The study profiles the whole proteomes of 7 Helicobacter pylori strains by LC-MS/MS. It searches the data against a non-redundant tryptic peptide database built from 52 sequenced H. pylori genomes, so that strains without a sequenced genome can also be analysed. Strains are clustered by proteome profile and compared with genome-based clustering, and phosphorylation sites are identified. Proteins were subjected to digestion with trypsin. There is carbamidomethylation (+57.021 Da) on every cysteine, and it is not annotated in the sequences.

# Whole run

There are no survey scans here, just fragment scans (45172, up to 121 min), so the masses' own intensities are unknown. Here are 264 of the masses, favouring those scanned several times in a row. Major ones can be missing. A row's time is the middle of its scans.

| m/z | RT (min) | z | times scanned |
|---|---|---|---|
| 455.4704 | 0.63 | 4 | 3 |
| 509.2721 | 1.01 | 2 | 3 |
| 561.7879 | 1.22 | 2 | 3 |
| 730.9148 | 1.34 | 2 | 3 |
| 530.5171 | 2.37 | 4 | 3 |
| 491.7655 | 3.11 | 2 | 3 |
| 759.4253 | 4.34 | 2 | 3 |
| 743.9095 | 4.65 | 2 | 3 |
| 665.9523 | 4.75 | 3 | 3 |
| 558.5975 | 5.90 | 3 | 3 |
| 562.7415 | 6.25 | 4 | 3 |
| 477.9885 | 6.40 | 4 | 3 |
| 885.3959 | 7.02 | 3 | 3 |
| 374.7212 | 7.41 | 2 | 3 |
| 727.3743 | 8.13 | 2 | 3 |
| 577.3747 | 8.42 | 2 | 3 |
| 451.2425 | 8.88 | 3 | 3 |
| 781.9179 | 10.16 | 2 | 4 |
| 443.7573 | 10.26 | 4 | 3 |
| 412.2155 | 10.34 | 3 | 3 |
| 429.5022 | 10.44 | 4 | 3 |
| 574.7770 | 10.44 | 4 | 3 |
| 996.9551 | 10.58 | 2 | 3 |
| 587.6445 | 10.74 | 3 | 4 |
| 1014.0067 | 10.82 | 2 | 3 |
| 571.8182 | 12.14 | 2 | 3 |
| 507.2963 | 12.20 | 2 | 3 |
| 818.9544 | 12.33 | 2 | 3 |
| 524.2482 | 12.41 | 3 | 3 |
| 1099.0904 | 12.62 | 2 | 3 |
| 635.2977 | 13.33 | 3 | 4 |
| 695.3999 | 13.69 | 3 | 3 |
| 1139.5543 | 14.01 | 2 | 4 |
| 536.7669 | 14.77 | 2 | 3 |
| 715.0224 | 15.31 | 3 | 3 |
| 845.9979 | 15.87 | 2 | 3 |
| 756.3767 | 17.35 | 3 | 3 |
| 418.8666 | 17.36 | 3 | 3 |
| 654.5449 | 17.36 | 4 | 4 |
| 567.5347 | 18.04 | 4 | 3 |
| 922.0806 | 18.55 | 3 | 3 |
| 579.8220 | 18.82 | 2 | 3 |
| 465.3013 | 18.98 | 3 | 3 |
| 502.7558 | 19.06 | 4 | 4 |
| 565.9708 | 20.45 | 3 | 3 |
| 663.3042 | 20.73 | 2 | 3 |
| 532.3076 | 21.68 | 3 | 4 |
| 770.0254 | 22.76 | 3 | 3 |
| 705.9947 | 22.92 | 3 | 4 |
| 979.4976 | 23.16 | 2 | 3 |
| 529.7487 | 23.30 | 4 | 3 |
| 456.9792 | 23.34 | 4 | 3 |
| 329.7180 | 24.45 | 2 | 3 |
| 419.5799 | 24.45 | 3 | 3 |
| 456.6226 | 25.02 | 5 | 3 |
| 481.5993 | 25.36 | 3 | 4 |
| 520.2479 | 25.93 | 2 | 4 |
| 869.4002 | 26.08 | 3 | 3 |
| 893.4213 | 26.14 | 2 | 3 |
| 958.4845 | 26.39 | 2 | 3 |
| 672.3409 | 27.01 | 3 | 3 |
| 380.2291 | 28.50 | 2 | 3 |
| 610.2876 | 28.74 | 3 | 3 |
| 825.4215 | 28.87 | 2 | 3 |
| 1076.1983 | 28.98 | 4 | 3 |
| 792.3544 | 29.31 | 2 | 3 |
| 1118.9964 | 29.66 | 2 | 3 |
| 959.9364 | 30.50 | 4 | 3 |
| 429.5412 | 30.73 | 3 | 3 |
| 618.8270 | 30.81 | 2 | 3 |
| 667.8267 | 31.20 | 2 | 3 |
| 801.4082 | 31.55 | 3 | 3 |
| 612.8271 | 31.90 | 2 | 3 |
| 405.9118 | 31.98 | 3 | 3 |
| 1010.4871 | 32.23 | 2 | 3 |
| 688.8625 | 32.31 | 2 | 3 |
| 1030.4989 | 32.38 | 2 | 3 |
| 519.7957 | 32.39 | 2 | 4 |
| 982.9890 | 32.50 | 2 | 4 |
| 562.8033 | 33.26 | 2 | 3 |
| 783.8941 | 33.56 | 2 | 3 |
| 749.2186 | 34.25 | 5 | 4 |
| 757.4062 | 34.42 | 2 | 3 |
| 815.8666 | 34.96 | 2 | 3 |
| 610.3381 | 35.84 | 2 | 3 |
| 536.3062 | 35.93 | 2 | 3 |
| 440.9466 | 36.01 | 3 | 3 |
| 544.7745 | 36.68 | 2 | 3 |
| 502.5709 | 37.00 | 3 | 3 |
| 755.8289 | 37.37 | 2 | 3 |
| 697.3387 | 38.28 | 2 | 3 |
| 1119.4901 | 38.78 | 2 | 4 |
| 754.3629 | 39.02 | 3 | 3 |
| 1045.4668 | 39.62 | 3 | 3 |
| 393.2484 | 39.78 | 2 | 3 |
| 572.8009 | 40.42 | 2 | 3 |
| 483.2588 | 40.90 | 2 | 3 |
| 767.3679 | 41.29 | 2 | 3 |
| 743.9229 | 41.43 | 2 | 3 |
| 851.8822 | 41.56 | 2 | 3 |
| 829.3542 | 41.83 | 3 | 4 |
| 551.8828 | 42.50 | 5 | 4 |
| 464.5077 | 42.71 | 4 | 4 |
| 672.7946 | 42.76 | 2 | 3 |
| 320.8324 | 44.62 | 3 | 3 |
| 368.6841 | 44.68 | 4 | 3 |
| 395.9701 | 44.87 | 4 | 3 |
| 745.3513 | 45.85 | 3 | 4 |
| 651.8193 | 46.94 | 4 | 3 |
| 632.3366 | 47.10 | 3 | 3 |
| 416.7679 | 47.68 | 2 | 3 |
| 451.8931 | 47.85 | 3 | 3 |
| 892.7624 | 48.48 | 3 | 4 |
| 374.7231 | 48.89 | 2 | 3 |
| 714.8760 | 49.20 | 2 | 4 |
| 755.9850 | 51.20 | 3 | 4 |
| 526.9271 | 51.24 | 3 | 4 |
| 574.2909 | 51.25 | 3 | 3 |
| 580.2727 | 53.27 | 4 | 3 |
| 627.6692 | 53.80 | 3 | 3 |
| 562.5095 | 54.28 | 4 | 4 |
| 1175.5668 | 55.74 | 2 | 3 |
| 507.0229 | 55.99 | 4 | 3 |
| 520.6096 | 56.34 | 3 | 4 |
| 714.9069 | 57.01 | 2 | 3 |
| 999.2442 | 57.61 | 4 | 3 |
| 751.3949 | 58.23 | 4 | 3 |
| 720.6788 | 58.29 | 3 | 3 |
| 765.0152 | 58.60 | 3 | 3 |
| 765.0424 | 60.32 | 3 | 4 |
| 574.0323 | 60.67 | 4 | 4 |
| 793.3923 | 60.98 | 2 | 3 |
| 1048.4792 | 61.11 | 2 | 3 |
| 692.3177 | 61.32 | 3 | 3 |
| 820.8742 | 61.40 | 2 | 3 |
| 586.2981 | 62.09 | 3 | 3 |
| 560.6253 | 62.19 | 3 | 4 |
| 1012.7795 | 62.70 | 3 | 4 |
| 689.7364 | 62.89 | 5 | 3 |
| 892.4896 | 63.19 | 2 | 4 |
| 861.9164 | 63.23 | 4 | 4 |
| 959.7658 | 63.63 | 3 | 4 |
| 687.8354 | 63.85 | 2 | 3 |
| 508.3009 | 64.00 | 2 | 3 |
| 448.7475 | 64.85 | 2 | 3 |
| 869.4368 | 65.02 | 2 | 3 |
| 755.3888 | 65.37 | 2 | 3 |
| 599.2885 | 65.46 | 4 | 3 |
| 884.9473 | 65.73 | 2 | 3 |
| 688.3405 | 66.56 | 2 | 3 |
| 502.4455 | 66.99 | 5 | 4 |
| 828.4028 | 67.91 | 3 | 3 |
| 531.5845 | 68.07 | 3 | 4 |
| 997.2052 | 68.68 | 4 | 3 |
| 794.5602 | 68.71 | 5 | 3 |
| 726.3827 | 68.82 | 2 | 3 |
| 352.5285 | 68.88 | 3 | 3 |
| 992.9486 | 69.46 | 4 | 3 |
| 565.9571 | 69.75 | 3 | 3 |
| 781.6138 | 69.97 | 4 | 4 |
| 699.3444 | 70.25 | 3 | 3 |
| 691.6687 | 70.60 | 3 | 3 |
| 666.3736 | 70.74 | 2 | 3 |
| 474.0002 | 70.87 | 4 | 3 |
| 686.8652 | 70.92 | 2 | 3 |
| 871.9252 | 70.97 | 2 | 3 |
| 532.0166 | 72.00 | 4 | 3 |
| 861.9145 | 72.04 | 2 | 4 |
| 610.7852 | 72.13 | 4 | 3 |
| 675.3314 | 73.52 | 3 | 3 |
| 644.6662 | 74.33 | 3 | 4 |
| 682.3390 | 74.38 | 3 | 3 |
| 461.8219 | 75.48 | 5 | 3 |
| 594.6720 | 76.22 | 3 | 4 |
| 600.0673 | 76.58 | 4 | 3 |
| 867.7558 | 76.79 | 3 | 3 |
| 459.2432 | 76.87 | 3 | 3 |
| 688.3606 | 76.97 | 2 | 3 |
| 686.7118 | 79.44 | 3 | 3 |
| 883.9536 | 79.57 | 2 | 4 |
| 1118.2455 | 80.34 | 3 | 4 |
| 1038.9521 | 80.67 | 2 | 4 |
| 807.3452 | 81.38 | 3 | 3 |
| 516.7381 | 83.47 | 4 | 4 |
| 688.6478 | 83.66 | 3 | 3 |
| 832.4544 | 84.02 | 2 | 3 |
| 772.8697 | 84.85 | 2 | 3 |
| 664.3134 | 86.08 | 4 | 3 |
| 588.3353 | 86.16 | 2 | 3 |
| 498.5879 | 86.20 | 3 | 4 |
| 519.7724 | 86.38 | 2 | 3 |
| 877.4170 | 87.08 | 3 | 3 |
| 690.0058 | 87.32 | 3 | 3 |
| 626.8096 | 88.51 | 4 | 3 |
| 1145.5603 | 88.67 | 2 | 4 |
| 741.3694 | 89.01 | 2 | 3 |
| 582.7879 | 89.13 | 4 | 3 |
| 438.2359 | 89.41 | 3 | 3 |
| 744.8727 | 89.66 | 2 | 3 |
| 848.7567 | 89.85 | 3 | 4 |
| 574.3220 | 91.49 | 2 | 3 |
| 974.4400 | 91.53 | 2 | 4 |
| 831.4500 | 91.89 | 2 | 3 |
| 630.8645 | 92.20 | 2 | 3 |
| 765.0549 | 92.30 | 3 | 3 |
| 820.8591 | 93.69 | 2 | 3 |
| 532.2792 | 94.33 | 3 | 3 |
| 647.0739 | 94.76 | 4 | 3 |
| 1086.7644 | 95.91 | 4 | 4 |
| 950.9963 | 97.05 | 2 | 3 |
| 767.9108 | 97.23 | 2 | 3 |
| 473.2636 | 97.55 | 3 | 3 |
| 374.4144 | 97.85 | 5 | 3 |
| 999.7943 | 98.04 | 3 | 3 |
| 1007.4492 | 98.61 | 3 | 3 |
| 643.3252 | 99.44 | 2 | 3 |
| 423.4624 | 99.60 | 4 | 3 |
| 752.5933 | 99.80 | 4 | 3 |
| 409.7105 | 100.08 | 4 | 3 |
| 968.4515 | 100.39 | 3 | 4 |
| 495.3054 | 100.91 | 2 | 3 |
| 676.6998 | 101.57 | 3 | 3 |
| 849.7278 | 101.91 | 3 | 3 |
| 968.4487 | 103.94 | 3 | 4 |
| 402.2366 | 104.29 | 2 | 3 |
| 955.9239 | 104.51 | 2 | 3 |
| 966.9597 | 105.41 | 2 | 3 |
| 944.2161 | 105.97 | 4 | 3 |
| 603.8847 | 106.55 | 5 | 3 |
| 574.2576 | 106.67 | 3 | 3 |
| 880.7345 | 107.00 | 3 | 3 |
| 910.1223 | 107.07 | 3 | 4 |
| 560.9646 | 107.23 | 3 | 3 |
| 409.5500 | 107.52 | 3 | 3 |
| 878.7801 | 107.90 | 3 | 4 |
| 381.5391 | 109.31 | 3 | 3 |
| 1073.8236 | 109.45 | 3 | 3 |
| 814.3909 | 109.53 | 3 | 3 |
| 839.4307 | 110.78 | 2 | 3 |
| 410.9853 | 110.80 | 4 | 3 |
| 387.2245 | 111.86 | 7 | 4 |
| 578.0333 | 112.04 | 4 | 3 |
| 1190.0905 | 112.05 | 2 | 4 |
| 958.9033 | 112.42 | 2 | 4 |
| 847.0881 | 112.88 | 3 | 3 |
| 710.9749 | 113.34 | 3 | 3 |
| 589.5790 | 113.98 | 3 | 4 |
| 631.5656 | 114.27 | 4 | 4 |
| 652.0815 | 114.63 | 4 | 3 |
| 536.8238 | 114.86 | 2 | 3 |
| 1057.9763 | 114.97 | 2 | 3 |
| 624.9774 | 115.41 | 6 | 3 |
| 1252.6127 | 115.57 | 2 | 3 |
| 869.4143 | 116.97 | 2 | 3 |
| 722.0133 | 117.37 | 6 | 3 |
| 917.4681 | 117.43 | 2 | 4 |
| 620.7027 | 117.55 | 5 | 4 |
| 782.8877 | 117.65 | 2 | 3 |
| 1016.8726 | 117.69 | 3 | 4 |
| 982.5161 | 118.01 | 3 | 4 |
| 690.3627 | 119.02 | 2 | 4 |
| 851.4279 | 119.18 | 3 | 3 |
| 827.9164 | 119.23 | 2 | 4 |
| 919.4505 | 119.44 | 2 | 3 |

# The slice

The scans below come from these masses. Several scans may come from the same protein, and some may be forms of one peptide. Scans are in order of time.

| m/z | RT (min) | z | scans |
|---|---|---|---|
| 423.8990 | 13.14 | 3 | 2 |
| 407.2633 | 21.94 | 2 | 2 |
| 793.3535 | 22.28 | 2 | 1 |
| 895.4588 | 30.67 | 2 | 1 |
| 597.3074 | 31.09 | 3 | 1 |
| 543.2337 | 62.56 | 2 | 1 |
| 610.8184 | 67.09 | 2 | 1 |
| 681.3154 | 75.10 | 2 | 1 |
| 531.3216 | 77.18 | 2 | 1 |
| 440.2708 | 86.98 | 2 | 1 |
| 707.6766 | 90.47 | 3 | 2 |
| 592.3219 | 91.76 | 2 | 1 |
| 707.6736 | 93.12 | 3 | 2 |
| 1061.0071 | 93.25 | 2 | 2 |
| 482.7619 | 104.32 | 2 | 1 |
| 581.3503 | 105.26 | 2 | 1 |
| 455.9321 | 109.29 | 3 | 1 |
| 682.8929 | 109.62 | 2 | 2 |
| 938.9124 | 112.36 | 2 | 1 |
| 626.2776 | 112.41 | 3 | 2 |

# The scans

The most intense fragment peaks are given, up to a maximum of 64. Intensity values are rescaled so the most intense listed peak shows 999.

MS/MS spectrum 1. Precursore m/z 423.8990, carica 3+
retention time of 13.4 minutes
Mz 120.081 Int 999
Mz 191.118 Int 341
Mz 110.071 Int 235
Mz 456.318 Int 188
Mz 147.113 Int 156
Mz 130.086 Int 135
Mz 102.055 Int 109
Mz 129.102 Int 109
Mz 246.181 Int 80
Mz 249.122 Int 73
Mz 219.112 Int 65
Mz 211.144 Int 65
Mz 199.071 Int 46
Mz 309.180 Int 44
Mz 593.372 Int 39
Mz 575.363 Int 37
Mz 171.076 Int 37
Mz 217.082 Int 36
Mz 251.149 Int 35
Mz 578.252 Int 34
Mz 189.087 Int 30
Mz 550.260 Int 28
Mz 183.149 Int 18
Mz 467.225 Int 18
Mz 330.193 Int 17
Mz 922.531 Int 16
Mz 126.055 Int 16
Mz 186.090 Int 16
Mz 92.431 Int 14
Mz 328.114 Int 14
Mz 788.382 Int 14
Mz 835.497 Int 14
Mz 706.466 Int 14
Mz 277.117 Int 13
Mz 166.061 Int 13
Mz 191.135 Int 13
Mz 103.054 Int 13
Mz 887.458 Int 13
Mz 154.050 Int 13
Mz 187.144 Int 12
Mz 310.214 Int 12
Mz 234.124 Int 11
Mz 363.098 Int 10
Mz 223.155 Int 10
Identified fragments: 147.113 [y1 +K], 246.181 [y2 +V], 456.318 [y4 +PL], 593.372 [y5 +H], 706.466 [y6 +L], 835.497 [y7 +E], 249.122 [b2 +TF], 129.102 [y1-H2O], 130.086 [y1-NH3], 183.149 [internal PL-CO], 211.144 [internal PL], 223.155 [internal LH-CO], 251.149 [internal LH], 277.117 [internal FE], 310.214 [internal PLV], 102.055 [imm. E], 110.071 [imm. H], 120.081 [imm. F]
Potential peptides:
1. TFEGELHPLVK (confidence 0.99)

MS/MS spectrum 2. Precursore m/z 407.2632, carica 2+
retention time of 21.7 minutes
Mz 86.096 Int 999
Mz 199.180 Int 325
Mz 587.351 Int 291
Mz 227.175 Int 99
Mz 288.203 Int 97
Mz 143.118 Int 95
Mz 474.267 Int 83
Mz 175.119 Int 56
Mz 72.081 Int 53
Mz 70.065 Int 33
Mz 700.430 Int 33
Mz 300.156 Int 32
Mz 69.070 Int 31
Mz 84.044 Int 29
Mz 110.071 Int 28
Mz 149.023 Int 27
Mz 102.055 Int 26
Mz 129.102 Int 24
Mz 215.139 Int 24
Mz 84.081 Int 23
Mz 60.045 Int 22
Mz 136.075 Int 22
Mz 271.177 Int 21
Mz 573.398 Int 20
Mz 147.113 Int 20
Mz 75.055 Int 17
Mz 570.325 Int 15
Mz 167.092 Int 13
Identified fragments: 175.119 [y1 +R], 288.203 [y2 +L], 474.267 [y4 +GE], 587.351 [y5 +L], 700.430 [y6 +I], 227.175 [b2 +II], 271.177 [y2-NH3], 570.325 [y5-NH3], 199.180 [a2], 300.156 [internal LGE], 84.044 [imm. E-H2O], 86.096 [imm. L/I], 102.055 [imm. E]
Potential peptides:
1. IILGELR (confidence 0.85)
2. LLIGEIR (confidence 0.05)
I/L variants: identical fragment masses.

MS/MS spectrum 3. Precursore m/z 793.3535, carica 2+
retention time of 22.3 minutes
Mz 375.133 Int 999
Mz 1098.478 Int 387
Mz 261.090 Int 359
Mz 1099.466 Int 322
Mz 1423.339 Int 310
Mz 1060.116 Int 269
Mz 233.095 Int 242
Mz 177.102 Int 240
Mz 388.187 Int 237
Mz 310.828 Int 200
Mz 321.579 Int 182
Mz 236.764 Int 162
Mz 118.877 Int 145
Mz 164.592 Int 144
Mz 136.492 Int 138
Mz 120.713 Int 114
Identified fragments: 1098.478 [y9], 261.090 [b2 +ME], 375.133 [b3 +N], 233.095 [a2]
Potential peptides:
1. MENITEICYNGNK (confidence 0.90)

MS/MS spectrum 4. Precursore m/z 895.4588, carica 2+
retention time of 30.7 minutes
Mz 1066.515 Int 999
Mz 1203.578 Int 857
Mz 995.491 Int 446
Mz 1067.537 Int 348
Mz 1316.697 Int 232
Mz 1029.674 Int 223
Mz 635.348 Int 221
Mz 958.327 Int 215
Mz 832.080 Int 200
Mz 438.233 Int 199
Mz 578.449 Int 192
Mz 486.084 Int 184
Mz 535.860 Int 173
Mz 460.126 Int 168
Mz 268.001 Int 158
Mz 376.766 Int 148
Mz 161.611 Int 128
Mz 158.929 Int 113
Identified fragments: 635.348 [y5], 995.491 [y9], 1066.515 [y10 +A], 1203.578 [y11 +H]
Potential peptides:
1. GTLTTLHAGSSEEAFIR (confidence 0.90)

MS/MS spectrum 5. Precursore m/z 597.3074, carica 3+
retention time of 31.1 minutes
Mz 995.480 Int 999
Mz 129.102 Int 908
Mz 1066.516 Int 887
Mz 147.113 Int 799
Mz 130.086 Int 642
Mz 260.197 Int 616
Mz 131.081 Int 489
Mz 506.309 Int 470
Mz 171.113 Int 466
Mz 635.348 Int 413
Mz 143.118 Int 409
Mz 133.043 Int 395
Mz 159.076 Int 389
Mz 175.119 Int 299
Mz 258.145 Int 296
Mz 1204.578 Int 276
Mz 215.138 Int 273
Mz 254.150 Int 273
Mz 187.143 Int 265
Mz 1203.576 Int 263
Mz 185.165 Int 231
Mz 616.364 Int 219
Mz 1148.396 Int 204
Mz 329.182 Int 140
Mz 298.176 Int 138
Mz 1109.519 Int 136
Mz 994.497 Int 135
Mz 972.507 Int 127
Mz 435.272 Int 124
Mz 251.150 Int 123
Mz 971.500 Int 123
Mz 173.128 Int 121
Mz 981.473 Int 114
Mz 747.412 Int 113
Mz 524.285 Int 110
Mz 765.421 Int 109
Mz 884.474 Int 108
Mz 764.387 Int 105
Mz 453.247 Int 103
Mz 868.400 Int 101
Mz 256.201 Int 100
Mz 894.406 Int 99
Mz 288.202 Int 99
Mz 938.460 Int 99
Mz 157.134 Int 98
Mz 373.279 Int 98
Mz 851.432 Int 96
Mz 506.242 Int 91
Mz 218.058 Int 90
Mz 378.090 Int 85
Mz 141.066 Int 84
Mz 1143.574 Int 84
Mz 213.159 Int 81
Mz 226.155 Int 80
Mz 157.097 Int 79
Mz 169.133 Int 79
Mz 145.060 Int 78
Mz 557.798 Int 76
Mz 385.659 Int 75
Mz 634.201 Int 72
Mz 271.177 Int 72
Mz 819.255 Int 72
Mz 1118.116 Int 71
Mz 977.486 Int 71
Same neutral mass as scan 4, in a different charge state and at about the same time. Recurring here: that scan's y5, y9, y10 and y11.
Identified fragments: 175.119 [y1 +R], 288.202 [y2 +I], 435.272 [y3 +F], 506.309 [y4 +A], 635.348 [y5 +E], 764.387 [y6 +E], 851.432 [y7 +S], 938.460 [y8 +S], 995.480 [y9 +G], 1066.516 [y10 +A], 1203.576 [y11 +H], 159.076 [b2 +GT], 271.177 [y2-NH3], 141.066 [b2-H2O], 254.150 [b3-H2O], 131.081 [a2], 453.247 [internal TTLH], 1204.578 [y11 isotope]
Potential peptides:
1. GTLTTLHAGSSEEAFIR (confidence 0.99)
Likely also present: IGVCGCTASHMGADILK (3+), giving 147.113 [y1], 171.113 [b2], 260.197 [y2], 373.279 [y3], 616.364 [y6], 747.412 [y7], 971.500 [y9]

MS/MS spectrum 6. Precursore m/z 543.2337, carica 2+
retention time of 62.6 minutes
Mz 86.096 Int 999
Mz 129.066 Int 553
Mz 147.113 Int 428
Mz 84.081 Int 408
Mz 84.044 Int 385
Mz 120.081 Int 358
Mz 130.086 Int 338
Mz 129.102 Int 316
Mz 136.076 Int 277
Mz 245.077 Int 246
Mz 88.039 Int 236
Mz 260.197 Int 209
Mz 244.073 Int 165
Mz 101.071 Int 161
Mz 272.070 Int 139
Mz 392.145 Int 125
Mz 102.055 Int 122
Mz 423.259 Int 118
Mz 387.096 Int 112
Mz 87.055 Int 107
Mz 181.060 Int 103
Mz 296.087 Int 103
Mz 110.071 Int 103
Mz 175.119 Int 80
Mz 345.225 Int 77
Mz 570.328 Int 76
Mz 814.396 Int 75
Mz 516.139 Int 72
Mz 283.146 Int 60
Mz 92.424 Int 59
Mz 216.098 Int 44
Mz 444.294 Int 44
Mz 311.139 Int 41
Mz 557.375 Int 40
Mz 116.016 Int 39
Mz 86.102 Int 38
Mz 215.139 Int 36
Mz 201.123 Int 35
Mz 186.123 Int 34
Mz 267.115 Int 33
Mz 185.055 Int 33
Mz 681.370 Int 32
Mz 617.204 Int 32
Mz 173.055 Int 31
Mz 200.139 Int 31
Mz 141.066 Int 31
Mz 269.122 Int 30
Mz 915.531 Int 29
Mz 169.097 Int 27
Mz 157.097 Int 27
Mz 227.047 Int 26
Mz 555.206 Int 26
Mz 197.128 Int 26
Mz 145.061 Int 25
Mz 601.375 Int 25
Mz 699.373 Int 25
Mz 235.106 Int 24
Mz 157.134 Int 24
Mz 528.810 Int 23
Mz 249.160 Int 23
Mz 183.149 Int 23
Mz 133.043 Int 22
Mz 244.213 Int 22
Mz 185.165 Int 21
Identified fragments: 147.113 [y1 +K], 260.197 [y2 +I], 423.259 [y3 +Y], 570.328 [y4 +F], 699.373 [y5 +E], 814.396 [y6 +D], 272.070 [b2 +[Gln->pyro-Glu]-QC], 387.096 [b3 +D], 516.139 [b4 +E], 129.102 [y1-H2O], 130.086 [y1-NH3], 84.044 [a1], 244.073 [a2], 245.077 [internal DE], 283.146 [internal FY-CO], 311.139 [internal FY], 392.145 [internal DEF], 555.206 [internal DEFY], 84.081 [imm. K-NH3], 86.096 [imm. L/I], 88.039 [imm. D], 101.071 [imm. Q], 102.055 [imm. E], 120.081 [imm. F], 133.043 [imm. C(cam)], 136.076 [imm. Y]
Potential peptides:
1. [Gln->pyro-Glu]-QCDEFYIK (confidence 0.99)

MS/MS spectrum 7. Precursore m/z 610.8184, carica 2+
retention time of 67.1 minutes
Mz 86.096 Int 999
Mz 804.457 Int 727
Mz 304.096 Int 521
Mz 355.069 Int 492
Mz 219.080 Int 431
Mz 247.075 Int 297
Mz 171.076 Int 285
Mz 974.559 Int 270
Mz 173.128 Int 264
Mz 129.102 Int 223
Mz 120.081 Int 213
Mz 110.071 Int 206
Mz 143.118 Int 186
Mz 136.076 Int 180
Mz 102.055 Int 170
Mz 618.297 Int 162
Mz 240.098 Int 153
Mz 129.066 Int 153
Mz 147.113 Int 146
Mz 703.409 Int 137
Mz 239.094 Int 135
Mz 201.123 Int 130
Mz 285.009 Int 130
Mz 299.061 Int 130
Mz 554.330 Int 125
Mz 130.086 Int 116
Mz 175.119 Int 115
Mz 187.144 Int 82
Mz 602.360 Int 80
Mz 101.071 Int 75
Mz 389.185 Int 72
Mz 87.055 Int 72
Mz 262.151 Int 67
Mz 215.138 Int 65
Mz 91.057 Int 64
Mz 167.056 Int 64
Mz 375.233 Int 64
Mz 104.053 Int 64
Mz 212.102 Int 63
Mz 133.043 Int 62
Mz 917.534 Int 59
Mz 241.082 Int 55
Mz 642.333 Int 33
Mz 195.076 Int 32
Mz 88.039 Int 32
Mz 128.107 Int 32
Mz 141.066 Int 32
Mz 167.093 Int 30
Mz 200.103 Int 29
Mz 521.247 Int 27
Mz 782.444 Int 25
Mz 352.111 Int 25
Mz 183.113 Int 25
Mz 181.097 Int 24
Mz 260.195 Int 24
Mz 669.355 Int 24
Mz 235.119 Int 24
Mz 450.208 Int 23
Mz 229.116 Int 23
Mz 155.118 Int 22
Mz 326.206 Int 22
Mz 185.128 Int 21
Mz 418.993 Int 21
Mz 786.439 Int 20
Identified fragments: 175.119 [y1 +R], 262.151 [y2 +S], 375.233 [y3 +I], 602.360 [y5 +NL], 703.409 [y6 +T], 804.457 [y7 +T], 917.534 [y8 +I], 974.559 [y9 +G], 247.075 [b2 +DM], 304.096 [b3 +G], 786.439 [y7-H2O], 88.039 [a1], 219.080 [a2], 173.128 [internal IS-CO], 183.113 [internal IS-H2O], 187.144 [internal IT-CO], 201.123 [internal IS], 215.138 [internal IT], 86.096 [imm. L/I], 87.055 [imm. N], 104.053 [imm. M]
Potential peptides:
1. DMGITTNLISR (confidence 0.99)

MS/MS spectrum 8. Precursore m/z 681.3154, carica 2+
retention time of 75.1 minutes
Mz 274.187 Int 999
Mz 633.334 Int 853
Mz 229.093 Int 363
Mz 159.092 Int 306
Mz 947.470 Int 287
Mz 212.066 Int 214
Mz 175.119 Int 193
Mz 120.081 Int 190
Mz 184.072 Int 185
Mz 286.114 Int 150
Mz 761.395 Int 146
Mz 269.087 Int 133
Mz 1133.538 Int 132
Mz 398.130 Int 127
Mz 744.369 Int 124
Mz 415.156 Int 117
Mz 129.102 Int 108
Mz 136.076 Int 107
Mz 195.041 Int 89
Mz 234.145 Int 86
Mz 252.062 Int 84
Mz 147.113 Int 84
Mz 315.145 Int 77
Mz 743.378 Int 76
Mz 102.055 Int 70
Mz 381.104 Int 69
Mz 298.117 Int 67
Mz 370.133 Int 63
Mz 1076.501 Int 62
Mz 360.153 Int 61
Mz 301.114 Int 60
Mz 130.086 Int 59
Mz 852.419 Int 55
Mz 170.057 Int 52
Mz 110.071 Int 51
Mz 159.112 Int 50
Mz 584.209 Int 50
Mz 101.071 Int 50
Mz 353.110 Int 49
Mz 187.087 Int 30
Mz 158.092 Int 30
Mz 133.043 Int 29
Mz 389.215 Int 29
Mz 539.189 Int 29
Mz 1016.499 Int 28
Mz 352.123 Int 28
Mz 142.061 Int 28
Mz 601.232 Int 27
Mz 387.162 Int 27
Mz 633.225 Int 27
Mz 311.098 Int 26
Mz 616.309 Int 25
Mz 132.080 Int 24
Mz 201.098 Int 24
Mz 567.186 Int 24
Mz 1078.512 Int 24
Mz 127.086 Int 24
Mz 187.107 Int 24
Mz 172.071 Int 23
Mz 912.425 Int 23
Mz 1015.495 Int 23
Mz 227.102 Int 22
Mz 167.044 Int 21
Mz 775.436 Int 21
Identified fragments: 175.119 [y1 +R], 274.187 [y2 +V], 389.215 [y3 +D], 633.334 [y5 +PF], 761.395 [y6 +Q], 947.470 [y7 +W], 1133.538 [y9 +GE], 229.093 [b2 +NN], 286.114 [b3 +G], 415.156 [b4 +E], 601.232 [b5 +W], 158.092 [y1-NH3], 616.309 [y5-NH3], 743.378 [y6-H2O], 744.369 [y6-NH3], 212.066 [b2-NH3], 269.087 [b3-NH3], 398.130 [b4-NH3], 584.209 [b5-NH3], 201.098 [a2], 387.162 [a4], 172.071 [internal NG], 301.114 [internal NGE], 315.145 [internal WQ], 360.153 [internal PFD], 101.071 [imm. Q], 102.055 [imm. E], 120.081 [imm. F], 159.092 [imm. W]
Potential peptides:
1. NNGEWQPFDVR (confidence 0.99)

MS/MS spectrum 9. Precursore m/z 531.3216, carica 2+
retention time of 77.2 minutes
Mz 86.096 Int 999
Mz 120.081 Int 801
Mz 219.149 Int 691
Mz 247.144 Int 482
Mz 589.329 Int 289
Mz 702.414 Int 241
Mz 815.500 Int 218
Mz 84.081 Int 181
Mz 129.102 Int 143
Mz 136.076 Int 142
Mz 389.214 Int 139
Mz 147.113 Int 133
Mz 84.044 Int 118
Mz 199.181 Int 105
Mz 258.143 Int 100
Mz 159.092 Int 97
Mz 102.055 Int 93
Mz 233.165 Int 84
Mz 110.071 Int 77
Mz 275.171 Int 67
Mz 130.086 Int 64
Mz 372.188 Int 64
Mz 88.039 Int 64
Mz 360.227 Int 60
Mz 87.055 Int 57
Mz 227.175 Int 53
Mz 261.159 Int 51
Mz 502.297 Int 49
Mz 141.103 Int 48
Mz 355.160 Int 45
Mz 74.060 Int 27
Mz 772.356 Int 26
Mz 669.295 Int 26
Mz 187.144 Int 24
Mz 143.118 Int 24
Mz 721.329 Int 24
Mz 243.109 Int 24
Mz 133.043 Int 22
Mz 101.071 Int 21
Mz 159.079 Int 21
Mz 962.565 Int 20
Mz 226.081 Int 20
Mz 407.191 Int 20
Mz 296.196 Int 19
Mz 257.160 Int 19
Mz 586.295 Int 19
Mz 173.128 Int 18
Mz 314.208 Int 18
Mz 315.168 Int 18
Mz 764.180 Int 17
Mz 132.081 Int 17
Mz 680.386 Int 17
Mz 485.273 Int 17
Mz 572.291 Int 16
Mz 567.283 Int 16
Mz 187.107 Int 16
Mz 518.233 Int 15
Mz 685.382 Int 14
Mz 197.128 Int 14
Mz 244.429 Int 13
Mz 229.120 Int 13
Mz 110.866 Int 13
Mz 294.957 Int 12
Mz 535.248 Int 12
Identified fragments: 147.113 [y1 +K], 275.171 [y2 +Q], 389.214 [y3 +N], 502.297 [y4 +L], 589.329 [y5 +S], 702.414 [y6 +I], 815.500 [y7 +I], 962.565 [y8 +F], 247.144 [b2 +VF], 360.227 [b3 +I], 129.102 [y1-H2O], 130.086 [y1-NH3], 257.160 [y2-H2O], 258.143 [y2-NH3], 372.188 [y3-NH3], 485.273 [y4-NH3], 685.382 [y6-NH3], 219.149 [a2], 199.181 [internal II-CO], 227.175 [internal II], 233.165 [internal FI-CO], 243.109 [internal NQ], 261.159 [internal FI], 296.196 [internal IIS-H2O], 314.208 [internal IIS], 315.168 [internal SLN], 84.044 [imm. Q-NH3], 84.081 [imm. K-NH3], 86.096 [imm. L/I], 87.055 [imm. N], 101.071 [imm. Q], 120.081 [imm. F]
Potential peptides:
1. VFIISLNQK (confidence 0.99)

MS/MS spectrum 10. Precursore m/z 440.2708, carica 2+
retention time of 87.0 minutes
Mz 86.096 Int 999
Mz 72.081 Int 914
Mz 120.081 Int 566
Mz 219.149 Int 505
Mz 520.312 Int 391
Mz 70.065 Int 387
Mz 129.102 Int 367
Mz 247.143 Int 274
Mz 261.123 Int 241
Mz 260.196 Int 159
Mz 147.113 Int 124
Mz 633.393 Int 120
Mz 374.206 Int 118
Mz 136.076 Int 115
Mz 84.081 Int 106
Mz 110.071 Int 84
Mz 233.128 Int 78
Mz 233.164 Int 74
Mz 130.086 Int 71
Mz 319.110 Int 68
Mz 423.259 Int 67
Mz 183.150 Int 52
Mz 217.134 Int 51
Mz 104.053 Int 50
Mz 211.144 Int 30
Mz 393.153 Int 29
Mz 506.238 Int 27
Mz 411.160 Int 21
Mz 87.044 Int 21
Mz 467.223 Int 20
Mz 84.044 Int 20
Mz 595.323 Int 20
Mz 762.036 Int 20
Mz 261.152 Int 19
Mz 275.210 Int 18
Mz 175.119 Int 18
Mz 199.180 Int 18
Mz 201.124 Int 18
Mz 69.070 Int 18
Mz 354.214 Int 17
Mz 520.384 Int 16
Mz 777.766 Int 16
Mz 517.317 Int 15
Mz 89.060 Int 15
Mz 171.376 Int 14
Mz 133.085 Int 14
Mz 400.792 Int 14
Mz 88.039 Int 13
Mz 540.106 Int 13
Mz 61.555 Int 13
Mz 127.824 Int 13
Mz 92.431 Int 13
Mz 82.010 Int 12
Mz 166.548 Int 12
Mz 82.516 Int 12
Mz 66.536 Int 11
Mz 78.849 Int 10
Identified fragments: 147.113 [y1 +K], 260.196 [y2 +L], 423.259 [y3 +Y], 520.312 [y4 +P], 633.393 [y5 +I], 247.143 [b2 +VF], 129.102 [y1-H2O], 130.086 [y1-NH3], 219.149 [a2], 183.150 [internal IP-CO], 211.144 [internal IP], 233.128 [internal PY-CO], 261.123 [internal PY], 374.206 [internal IPY], 70.065 [imm. P], 72.081 [imm. V], 84.081 [imm. K-NH3], 86.096 [imm. L/I], 120.081 [imm. F], 136.076 [imm. Y]
Potential peptides:
1. VFIPYLK (confidence 0.85)

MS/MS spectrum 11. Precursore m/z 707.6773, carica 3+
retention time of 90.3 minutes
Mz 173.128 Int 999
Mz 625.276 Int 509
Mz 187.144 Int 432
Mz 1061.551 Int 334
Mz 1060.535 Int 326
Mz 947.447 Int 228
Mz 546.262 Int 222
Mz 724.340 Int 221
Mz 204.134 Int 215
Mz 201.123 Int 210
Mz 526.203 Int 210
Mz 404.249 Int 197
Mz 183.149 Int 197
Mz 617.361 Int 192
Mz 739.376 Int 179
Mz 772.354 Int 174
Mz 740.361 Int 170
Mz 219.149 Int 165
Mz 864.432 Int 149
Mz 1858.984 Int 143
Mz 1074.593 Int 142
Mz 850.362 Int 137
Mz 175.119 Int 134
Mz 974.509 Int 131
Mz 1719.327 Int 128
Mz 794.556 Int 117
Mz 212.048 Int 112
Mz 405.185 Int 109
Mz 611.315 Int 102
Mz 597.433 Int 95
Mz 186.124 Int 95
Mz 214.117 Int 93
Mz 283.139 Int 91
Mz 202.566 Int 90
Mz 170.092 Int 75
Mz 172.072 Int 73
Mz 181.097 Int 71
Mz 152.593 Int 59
Identified fragments: 175.119 [y1 +R], 181.097 [y3++ +GE], 546.262 [y5 +AN], 947.447 [y9], 1060.535 [y10 +L], 850.362 [b7], 187.144 [a2]
Potential peptides:
1. TIDNYENPILSSNLANGER at M+1 (confidence 0.50)
2. TIDN[Deamidated]YENPILSSNLANGER (confidence 0.15)
3. TIDNYEN[Deamidated]PILSSNLANGER (confidence 0.15)
The extra dalton could be deamidation or an isotope peak.

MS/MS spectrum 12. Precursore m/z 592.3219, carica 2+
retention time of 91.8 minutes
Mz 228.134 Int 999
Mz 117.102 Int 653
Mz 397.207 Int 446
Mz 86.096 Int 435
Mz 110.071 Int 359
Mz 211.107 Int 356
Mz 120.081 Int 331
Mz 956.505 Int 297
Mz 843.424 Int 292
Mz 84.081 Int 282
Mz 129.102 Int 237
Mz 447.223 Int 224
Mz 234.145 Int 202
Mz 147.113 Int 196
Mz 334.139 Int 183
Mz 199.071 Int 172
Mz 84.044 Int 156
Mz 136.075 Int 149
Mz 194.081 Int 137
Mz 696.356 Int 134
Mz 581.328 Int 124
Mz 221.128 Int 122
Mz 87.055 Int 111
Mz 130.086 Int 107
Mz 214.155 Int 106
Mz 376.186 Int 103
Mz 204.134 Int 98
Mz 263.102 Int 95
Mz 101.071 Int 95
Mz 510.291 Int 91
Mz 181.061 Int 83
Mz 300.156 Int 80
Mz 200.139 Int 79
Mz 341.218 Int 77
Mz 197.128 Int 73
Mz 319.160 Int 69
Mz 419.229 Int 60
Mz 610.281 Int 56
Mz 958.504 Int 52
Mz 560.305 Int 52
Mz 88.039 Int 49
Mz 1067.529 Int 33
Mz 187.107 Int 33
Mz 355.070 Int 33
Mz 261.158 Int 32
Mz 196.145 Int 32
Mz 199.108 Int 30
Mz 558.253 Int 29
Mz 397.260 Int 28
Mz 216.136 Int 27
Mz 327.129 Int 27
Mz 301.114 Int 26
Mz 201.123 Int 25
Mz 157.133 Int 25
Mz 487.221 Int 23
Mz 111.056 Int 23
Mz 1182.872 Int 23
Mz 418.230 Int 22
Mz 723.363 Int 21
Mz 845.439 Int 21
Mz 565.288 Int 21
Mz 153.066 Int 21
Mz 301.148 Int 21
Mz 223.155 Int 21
Identified fragments: 147.113 [y1 +K], 234.145 [y2 +S], 397.207 [y3 +Y], 510.291 [y4 +I], 581.328 [y5 +A], 696.356 [y6 +D], 843.424 [y7 +F], 956.505 [y8 +I], 228.134 [b2 +VQ], 341.218 [b3 +I], 129.102 [y1-H2O], 130.086 [y1-NH3], 216.136 [y2-H2O], 211.107 [b2-NH3], 200.139 [a2], 261.158 [internal IF], 263.102 [internal FD], 300.156 [internal DAI], 334.139 [internal FDA], 376.186 [internal IFD], 447.223 [internal IFDA], 84.044 [imm. Q-NH3], 84.081 [imm. K-NH3], 86.096 [imm. L/I], 88.039 [imm. D], 101.071 [imm. Q], 120.081 [imm. F], 136.075 [imm. Y]
Potential peptides:
1. VQIFDAIYSK (confidence 0.99)

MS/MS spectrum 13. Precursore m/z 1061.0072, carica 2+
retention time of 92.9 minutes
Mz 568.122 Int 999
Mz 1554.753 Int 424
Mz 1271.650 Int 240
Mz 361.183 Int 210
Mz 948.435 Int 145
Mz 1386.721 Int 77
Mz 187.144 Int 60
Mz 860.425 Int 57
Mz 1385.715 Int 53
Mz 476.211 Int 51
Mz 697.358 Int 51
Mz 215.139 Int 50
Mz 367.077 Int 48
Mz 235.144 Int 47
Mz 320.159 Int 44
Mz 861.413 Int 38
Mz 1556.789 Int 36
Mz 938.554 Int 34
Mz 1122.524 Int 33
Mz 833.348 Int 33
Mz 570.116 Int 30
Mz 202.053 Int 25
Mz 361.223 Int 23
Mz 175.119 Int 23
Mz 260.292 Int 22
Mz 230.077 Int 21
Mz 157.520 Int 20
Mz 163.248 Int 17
Identified fragments: 175.119 [y1 +R], 361.183 [y3 +GE], 476.211 [y4 +N[Deamidated]], 861.413 [y8], 948.435 [y9 +S], 1271.650 [y12 +PIL], 1385.715 [y13 +N], 215.139 [b2 +TI], 1556.789 [b14-H2O], 187.144 [a2], 1386.721 [y13 isotope]
Potential peptides:
1. TIDNYENPILSSNLAN[Deamidated]GER (confidence 0.90)

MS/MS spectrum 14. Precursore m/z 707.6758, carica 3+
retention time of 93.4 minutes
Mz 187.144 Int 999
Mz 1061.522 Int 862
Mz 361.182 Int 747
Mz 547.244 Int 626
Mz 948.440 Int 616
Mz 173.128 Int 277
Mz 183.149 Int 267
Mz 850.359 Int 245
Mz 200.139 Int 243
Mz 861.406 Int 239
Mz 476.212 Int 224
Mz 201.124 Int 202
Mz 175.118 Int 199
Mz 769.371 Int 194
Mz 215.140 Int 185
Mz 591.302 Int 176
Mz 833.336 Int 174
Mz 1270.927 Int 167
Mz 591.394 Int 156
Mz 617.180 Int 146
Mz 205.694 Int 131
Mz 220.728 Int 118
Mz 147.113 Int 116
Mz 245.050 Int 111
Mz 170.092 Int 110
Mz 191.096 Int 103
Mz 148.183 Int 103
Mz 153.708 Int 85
The same neutral mass as scan 13, at another charge and at about the same time. Shared peaks include that scan's b2, y1, y3, y4, y8 and y9.
Identified fragments: 175.118 [y1 +R], 361.182 [y3 +GE], 476.212 [y4 +N[Deamidated]], 547.244 [y5 +A], 861.406 [y8 +SNL], 948.440 [y9 +S], 1061.522 [y10 +L], 215.140 [b2 +TI], 850.359 [b7], 833.336 [b7-NH3], 187.144 [a2], 173.128 [internal LS-CO], 201.124 [internal LS]
Potential peptides:
1. TIDNYENPILSSNLAN[Deamidated]GER (confidence 0.99)

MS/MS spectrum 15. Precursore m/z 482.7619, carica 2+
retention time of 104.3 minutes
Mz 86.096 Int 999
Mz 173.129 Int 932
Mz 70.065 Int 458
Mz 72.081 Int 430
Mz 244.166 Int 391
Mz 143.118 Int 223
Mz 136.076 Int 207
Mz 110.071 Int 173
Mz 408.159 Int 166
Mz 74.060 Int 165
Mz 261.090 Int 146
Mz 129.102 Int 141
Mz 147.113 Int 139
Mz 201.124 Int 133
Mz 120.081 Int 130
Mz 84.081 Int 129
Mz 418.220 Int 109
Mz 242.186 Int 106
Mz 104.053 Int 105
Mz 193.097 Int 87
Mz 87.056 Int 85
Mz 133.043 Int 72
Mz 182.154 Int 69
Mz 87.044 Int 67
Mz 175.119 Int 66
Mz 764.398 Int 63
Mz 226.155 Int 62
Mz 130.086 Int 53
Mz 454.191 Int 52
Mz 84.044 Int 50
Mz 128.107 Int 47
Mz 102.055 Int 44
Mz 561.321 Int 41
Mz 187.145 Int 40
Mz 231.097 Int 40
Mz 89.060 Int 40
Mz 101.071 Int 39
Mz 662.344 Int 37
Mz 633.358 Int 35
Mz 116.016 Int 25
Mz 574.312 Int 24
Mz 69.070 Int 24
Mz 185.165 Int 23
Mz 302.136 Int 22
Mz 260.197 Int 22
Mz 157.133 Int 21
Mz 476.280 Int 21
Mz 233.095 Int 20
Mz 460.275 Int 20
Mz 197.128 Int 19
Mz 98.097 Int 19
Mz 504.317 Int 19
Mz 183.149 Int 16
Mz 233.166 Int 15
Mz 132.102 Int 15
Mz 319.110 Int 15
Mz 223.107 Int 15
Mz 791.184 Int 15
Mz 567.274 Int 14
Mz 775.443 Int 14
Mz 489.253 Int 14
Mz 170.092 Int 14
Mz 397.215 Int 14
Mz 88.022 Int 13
Identified fragments: 147.113 [y1 +K], 244.166 [y2 +P], 504.317 [y4 +FI], 633.358 [y5 +E], 764.398 [y6 +M], 201.124 [b2 +SI], 129.102 [y1-H2O], 130.086 [y1-NH3], 226.155 [y2-H2O], 173.129 [a2], 233.095 [internal ME-CO], 261.090 [internal ME], 408.159 [internal MEF], 70.065 [imm. P], 84.044 [imm. E-H2O], 84.081 [imm. K-NH3], 86.096 [imm. L/I], 102.055 [imm. E], 104.053 [imm. M], 120.081 [imm. F]
Potential peptides:
1. SIMEFIPK (confidence 0.98)

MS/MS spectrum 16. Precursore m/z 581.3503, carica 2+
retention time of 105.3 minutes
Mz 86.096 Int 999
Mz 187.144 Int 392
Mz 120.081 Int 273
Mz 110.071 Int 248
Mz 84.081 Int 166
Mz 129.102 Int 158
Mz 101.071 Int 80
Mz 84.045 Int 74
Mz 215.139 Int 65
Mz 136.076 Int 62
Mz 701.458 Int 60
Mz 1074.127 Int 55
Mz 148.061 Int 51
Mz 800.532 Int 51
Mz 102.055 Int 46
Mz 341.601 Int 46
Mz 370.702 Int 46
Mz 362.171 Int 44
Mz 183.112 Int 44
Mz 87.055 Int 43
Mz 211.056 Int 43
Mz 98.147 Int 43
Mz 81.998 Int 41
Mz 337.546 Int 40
Identified fragments: 701.458 [y7], 800.532 [y8 +V], 215.139 [b2 +TI], 362.171 [b3 +M[Oxidation]], 129.102 [y1-H2O], 187.144 [a2], 84.081 [imm. K-NH3], 86.096 [imm. L/I]
Potential peptides:
1. TIM[Oxidation]VGLSLALK (confidence 0.90)

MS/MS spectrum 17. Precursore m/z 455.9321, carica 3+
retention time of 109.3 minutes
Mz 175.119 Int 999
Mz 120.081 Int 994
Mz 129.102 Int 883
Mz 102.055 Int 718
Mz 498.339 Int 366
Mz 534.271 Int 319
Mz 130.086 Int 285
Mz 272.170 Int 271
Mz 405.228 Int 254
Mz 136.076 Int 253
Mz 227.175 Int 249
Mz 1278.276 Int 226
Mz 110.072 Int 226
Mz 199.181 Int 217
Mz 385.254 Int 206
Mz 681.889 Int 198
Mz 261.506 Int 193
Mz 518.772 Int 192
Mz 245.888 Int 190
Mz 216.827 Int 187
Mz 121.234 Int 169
Identified fragments: 175.119 [y1 +R], 272.170 [y2 +P], 385.254 [y3 +L], 498.339 [y4 +L], 227.175 [b2 +IL], 199.181 [a2], 102.055 [imm. E]
Potential peptides:
1. ILEVPEGELLPR at M+1 (confidence 0.90)

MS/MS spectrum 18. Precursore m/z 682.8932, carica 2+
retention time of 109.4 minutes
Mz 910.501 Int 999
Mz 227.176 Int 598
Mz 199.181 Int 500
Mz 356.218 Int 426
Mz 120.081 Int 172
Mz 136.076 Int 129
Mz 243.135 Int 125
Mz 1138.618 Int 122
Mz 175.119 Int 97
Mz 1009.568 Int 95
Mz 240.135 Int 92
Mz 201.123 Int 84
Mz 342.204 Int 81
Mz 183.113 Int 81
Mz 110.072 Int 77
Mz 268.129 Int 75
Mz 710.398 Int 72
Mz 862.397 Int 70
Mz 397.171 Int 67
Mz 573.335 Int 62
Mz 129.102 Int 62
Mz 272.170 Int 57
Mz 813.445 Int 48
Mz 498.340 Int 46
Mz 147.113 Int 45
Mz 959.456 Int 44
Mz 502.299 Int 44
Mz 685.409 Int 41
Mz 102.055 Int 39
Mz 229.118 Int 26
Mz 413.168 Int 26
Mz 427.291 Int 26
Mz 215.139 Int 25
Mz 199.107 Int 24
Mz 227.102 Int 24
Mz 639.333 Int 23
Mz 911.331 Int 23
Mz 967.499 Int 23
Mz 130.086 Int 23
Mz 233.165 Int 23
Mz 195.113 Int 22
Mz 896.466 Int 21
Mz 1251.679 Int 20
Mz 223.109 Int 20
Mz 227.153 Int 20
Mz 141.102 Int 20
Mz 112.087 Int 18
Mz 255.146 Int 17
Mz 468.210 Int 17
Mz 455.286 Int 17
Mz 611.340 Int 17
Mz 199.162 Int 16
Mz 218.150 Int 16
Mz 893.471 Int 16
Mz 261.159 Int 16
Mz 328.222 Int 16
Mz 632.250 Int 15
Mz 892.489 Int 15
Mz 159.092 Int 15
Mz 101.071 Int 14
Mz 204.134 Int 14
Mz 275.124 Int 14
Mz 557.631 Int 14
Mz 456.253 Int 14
Identified fragments: 175.119 [y1 +R], 272.170 [y2 +P], 498.340 [y4 +LL], 813.445 [y7 +EGE], 910.501 [y8 +P], 1009.568 [y9 +V], 1138.618 [y10 +E], 227.176 [b2 +IL], 356.218 [b3 +E], 455.286 [b4 +V], 255.146 [y2-NH3], 892.489 [y8-H2O], 893.471 [y8-NH3], 199.181 [a2], 328.222 [a3], 427.291 [a4], 199.107 [internal PE-CO], 201.123 [internal EV-CO], 215.139 [internal LE-CO], 227.102 [internal PE], 229.118 [internal EV], 243.135 [internal LE], 342.204 [internal LEV], 413.168 [internal PEGE], 639.333 [internal PEGELL], 102.055 [imm. E], 112.087 [imm. R-NH3]
Potential peptides:
1. ILEVPEGELLPR (confidence 0.99)

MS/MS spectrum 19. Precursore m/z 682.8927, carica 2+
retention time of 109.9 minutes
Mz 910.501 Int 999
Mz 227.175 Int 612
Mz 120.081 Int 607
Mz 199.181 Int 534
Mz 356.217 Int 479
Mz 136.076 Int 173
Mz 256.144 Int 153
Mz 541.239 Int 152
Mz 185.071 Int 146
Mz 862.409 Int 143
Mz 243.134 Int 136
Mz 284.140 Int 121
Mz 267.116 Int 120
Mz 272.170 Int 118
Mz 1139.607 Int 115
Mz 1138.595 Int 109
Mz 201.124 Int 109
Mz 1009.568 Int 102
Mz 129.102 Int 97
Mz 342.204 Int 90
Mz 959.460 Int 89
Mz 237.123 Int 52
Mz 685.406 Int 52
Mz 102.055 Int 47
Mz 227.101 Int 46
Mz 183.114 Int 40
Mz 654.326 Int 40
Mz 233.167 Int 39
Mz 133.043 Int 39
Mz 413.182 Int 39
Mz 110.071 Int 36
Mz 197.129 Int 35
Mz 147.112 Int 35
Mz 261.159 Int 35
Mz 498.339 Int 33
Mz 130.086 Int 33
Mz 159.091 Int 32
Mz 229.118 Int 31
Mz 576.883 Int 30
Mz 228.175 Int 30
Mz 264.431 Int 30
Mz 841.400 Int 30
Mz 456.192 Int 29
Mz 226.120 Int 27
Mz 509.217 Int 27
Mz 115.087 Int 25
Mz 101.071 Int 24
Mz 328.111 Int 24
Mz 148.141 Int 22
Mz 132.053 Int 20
The same precursor as scan 18. Recurring here: scan 18's b2, b3, y2, y4, y8 and y9.
Identified fragments: 272.170 [y2 +PR], 498.339 [y4 +LL], 910.501 [y8], 1009.568 [y9 +V], 227.175 [b2 +IL], 356.217 [b3 +E], 199.181 [a2], 197.129 [internal VP], 201.124 [internal EV-CO], 227.101 [internal PE], 229.118 [internal EV], 243.134 [internal LE], 342.204 [internal LEV], 102.055 [imm. E]
Potential peptides:
1. ILEVPEGELLPR (confidence 0.90)

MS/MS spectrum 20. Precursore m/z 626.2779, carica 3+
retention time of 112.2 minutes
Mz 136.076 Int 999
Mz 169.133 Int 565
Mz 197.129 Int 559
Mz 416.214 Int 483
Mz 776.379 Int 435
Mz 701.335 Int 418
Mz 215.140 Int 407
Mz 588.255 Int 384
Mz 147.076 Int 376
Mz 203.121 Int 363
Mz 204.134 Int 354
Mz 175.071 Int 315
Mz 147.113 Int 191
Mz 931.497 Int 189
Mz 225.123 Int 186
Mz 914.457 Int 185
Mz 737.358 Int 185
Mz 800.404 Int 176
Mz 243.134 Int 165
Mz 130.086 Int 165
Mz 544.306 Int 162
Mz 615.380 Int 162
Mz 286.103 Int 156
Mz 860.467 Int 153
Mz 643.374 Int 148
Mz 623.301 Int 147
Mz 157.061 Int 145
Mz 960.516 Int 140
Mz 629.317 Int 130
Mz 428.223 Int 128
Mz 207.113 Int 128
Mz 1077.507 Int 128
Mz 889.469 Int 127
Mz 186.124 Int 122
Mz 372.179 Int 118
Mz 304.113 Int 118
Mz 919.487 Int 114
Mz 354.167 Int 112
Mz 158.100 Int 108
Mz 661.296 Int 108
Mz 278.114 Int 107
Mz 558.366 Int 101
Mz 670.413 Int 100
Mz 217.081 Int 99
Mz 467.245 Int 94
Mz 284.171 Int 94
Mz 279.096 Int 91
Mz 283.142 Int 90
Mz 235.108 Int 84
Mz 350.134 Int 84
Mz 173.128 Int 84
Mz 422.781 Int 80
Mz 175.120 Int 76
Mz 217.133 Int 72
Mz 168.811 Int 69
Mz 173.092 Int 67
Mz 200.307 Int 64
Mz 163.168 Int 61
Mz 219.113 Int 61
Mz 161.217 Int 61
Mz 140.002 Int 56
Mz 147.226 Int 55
Identified fragments: 147.113 [y1 +K], 284.171 [y2 +H], 428.223 [y4 +SG], 588.255 [y5 +C], 701.335 [y6 +L], 800.404 [y7 +V], 914.457 [y8 +N], 1077.507 [y9 +Y], 175.071 [b2 +SS], 304.113 [b3 +E], 130.086 [y1-NH3], 661.296 [y11-H2O++], 157.061 [b2-H2O], 286.103 [b3-H2O], 147.076 [a2], 350.134 [internal AYD], 136.076 [imm. Y]
Potential peptides:
1. SSEAYDFYNVLCSGHK (confidence 0.99)
Likely also present: NNRPFFLAFEVKPDGK (3+), giving 204.134 [y2], 416.214 [y4], 544.306 [y5], 629.317 [b5], 643.374 [y6], 776.379 [b6], 889.469 [b7], 919.487 [y8]

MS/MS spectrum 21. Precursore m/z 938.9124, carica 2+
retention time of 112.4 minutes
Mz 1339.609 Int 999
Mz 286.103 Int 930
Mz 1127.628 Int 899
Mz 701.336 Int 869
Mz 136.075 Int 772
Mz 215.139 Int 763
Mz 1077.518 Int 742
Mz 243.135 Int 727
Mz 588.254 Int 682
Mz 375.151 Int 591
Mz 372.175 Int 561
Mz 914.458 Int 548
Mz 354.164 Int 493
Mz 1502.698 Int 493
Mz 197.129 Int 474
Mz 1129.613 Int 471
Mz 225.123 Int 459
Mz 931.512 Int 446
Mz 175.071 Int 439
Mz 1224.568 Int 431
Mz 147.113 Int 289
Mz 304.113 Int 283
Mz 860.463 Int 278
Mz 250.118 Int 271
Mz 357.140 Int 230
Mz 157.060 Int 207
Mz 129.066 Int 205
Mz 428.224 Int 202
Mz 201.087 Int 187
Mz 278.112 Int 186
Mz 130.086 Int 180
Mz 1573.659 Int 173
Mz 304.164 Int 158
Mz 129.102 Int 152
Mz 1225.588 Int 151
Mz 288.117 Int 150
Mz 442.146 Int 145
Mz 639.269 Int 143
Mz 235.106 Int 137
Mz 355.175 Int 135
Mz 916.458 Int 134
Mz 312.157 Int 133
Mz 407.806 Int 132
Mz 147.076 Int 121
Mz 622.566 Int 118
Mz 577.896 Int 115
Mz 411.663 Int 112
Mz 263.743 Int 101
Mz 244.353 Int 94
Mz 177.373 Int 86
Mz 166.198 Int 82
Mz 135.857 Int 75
The same neutral mass as scan 20, at another charge and at about the same time. Recurring here: that scan's b2, b3, y1, y4, y5, y6, y8 and y9.
Identified fragments: 147.113 [y1 +K], 428.224 [y4 +SGH], 588.254 [y5 +C], 701.336 [y6 +L], 914.458 [y8 +NV], 1077.518 [y9 +Y], 1224.568 [y10 +F], 1339.609 [y11 +D], 1502.698 [y12 +Y], 175.071 [b2 +SS], 304.113 [b3 +E], 375.151 [b4 +A], 129.102 [y1-H2O], 130.086 [y1-NH3], 157.060 [b2-H2O], 286.103 [b3-H2O], 357.140 [b4-H2O], 147.076 [a2], 201.087 [internal EA], 235.106 [internal AY], 250.118 [internal YN-CO], 278.112 [internal YN], 288.117 [internal SEA], 136.075 [imm. Y]
Potential peptides:
1. SSEAYDFYNVLCSGHK (confidence 0.99)

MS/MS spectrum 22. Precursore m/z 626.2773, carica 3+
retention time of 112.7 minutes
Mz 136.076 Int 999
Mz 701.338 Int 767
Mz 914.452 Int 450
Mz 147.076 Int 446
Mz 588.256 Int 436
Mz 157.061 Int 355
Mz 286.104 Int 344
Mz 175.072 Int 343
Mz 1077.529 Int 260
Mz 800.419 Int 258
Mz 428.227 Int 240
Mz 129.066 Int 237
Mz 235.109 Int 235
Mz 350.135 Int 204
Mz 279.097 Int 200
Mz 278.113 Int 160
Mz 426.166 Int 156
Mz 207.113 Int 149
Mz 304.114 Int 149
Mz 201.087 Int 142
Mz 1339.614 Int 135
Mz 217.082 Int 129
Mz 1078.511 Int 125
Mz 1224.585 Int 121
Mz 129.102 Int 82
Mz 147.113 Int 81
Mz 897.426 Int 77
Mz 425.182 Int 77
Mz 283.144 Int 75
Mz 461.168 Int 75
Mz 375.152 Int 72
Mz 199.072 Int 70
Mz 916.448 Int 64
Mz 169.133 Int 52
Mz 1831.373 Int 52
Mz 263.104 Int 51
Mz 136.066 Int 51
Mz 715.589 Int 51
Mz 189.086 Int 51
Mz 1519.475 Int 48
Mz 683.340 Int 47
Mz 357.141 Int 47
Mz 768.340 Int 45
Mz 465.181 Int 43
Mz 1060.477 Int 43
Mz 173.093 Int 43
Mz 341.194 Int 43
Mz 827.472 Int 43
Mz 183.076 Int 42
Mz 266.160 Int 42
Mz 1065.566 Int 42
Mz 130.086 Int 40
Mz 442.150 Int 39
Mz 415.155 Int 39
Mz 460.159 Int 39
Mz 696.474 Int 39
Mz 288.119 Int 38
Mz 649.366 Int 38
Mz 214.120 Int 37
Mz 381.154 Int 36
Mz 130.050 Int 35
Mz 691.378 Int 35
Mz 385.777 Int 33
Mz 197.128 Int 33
Same neutral mass as scan 21, in a different charge state and at about the same time. Recurring here: that scan's b4, y1, y4, y5, y6, y8, y10 and y11.
Identified fragments: 147.113 [y1 +K], 341.194 [y3 +GH], 428.227 [y4 +S], 588.256 [y5 +C], 701.338 [y6 +L], 914.452 [y8 +NV], 1224.585 [y10 +FY], 1339.614 [y11 +D], 175.072 [b2 +SS], 304.114 [b3 +E], 375.152 [b4 +A], 129.102 [y1-H2O], 130.086 [y1-NH3], 266.160 [y2-H2O], 897.426 [y8-NH3], 157.061 [b2-H2O], 286.104 [b3-H2O], 357.141 [b4-H2O], 147.076 [a2], 173.093 [internal EA-CO], 183.076 [internal EA-H2O], 189.086 [internal SE-CO], 199.072 [internal SE-H2O], 201.087 [internal EA], 207.113 [internal AY-CO], 214.120 [internal NV], 217.082 [internal SE], 235.109 [internal AY], 263.104 [internal DF], 278.113 [internal YN], 279.097 [internal YD], 288.119 [internal SEA], 350.135 [internal AYD], 425.182 [internal FYN], 426.166 [internal YDF], 442.150 [internal CSGH], 136.076 [imm. Y]
Potential peptides:
1. SSEAYDFYNVLCSGHK (confidence 0.99)

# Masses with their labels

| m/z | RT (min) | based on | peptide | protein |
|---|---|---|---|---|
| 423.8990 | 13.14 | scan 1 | TFEGELHPLVK | Glycosyltransferase family 25 protein (A0AAE7ARY0) |
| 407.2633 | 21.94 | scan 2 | IILGELR | virB11 |
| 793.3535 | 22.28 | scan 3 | MENITEICYNGNK | virB11 |
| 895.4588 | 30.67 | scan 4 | GTLTTLHAGSSEEAFIR | virB11 |
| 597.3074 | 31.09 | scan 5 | GTLTTLHAGSSEEAFIR | virB11 |
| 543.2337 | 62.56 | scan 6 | [Gln->pyro-Glu]-QCDEFYIK | virB11 |
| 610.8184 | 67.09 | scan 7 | DMGITTNLISR | Glycosyltransferase family 25 protein (A0AAE7ARY0) |
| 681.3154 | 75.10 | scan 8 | NNGEWQPFDVR | virB11 |
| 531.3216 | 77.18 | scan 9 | VFIISLNQK | Glycosyltransferase family 25 protein (A0AAE7ARY0) |
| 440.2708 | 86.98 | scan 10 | VFIPYLK | hypE |
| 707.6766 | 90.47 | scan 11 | TIDNYENPILSSNLANGER at M+1 (uncertain) | virB11, if the peptide is right |
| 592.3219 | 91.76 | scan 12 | VQIFDAIYSK | a variant or close relative of Glycosyltransferase family 25 protein (A0AAE7ARY0) |
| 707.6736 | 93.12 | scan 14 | TIDNYENPILSSNLAN[Deamidated]GER | virB11 |
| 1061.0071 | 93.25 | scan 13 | TIDNYENPILSSNLAN[Deamidated]GER | virB11 |
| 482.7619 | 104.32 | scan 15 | SIMEFIPK | virB11 |
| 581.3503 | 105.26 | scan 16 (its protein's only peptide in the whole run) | TIM[Oxidation]VGLSLALK | exbB (rests on one peptide) |
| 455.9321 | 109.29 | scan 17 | ILEVPEGELLPR at M+1 | hypE |
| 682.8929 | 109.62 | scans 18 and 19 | ILEVPEGELLPR | hypE |
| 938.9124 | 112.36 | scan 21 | SSEAYDFYNVLCSGHK | virB11 |
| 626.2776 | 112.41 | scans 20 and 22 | SSEAYDFYNVLCSGHK | virB11 |

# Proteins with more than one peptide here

- Scans 1, 7, 9 and 12: 4 peptides of Glycosyltransferase family 25 protein (HK440_03470, A0AAE7ARY0) or of its close relatives.
- Scans 2, 3, 4, 5, 6, 8, 13, 14, 15, 20, 21 and 22: 8 peptides of Cag pathogenicity island protein virB11 (virB11, A0A2Z5W9D4). These scans cover residues 42-54, 61-71, 95-113, 190-197, 244-283 and 321-328 of its 330 residues. Scan 11 may belong here too.
- Scans 10, 17, 18 and 19: 2 peptides of Hydrogenase expression/formation protein HypE (hypE, A0A438PRW8). These scans cover residues 22-28 and 319-330 of its 332 residues.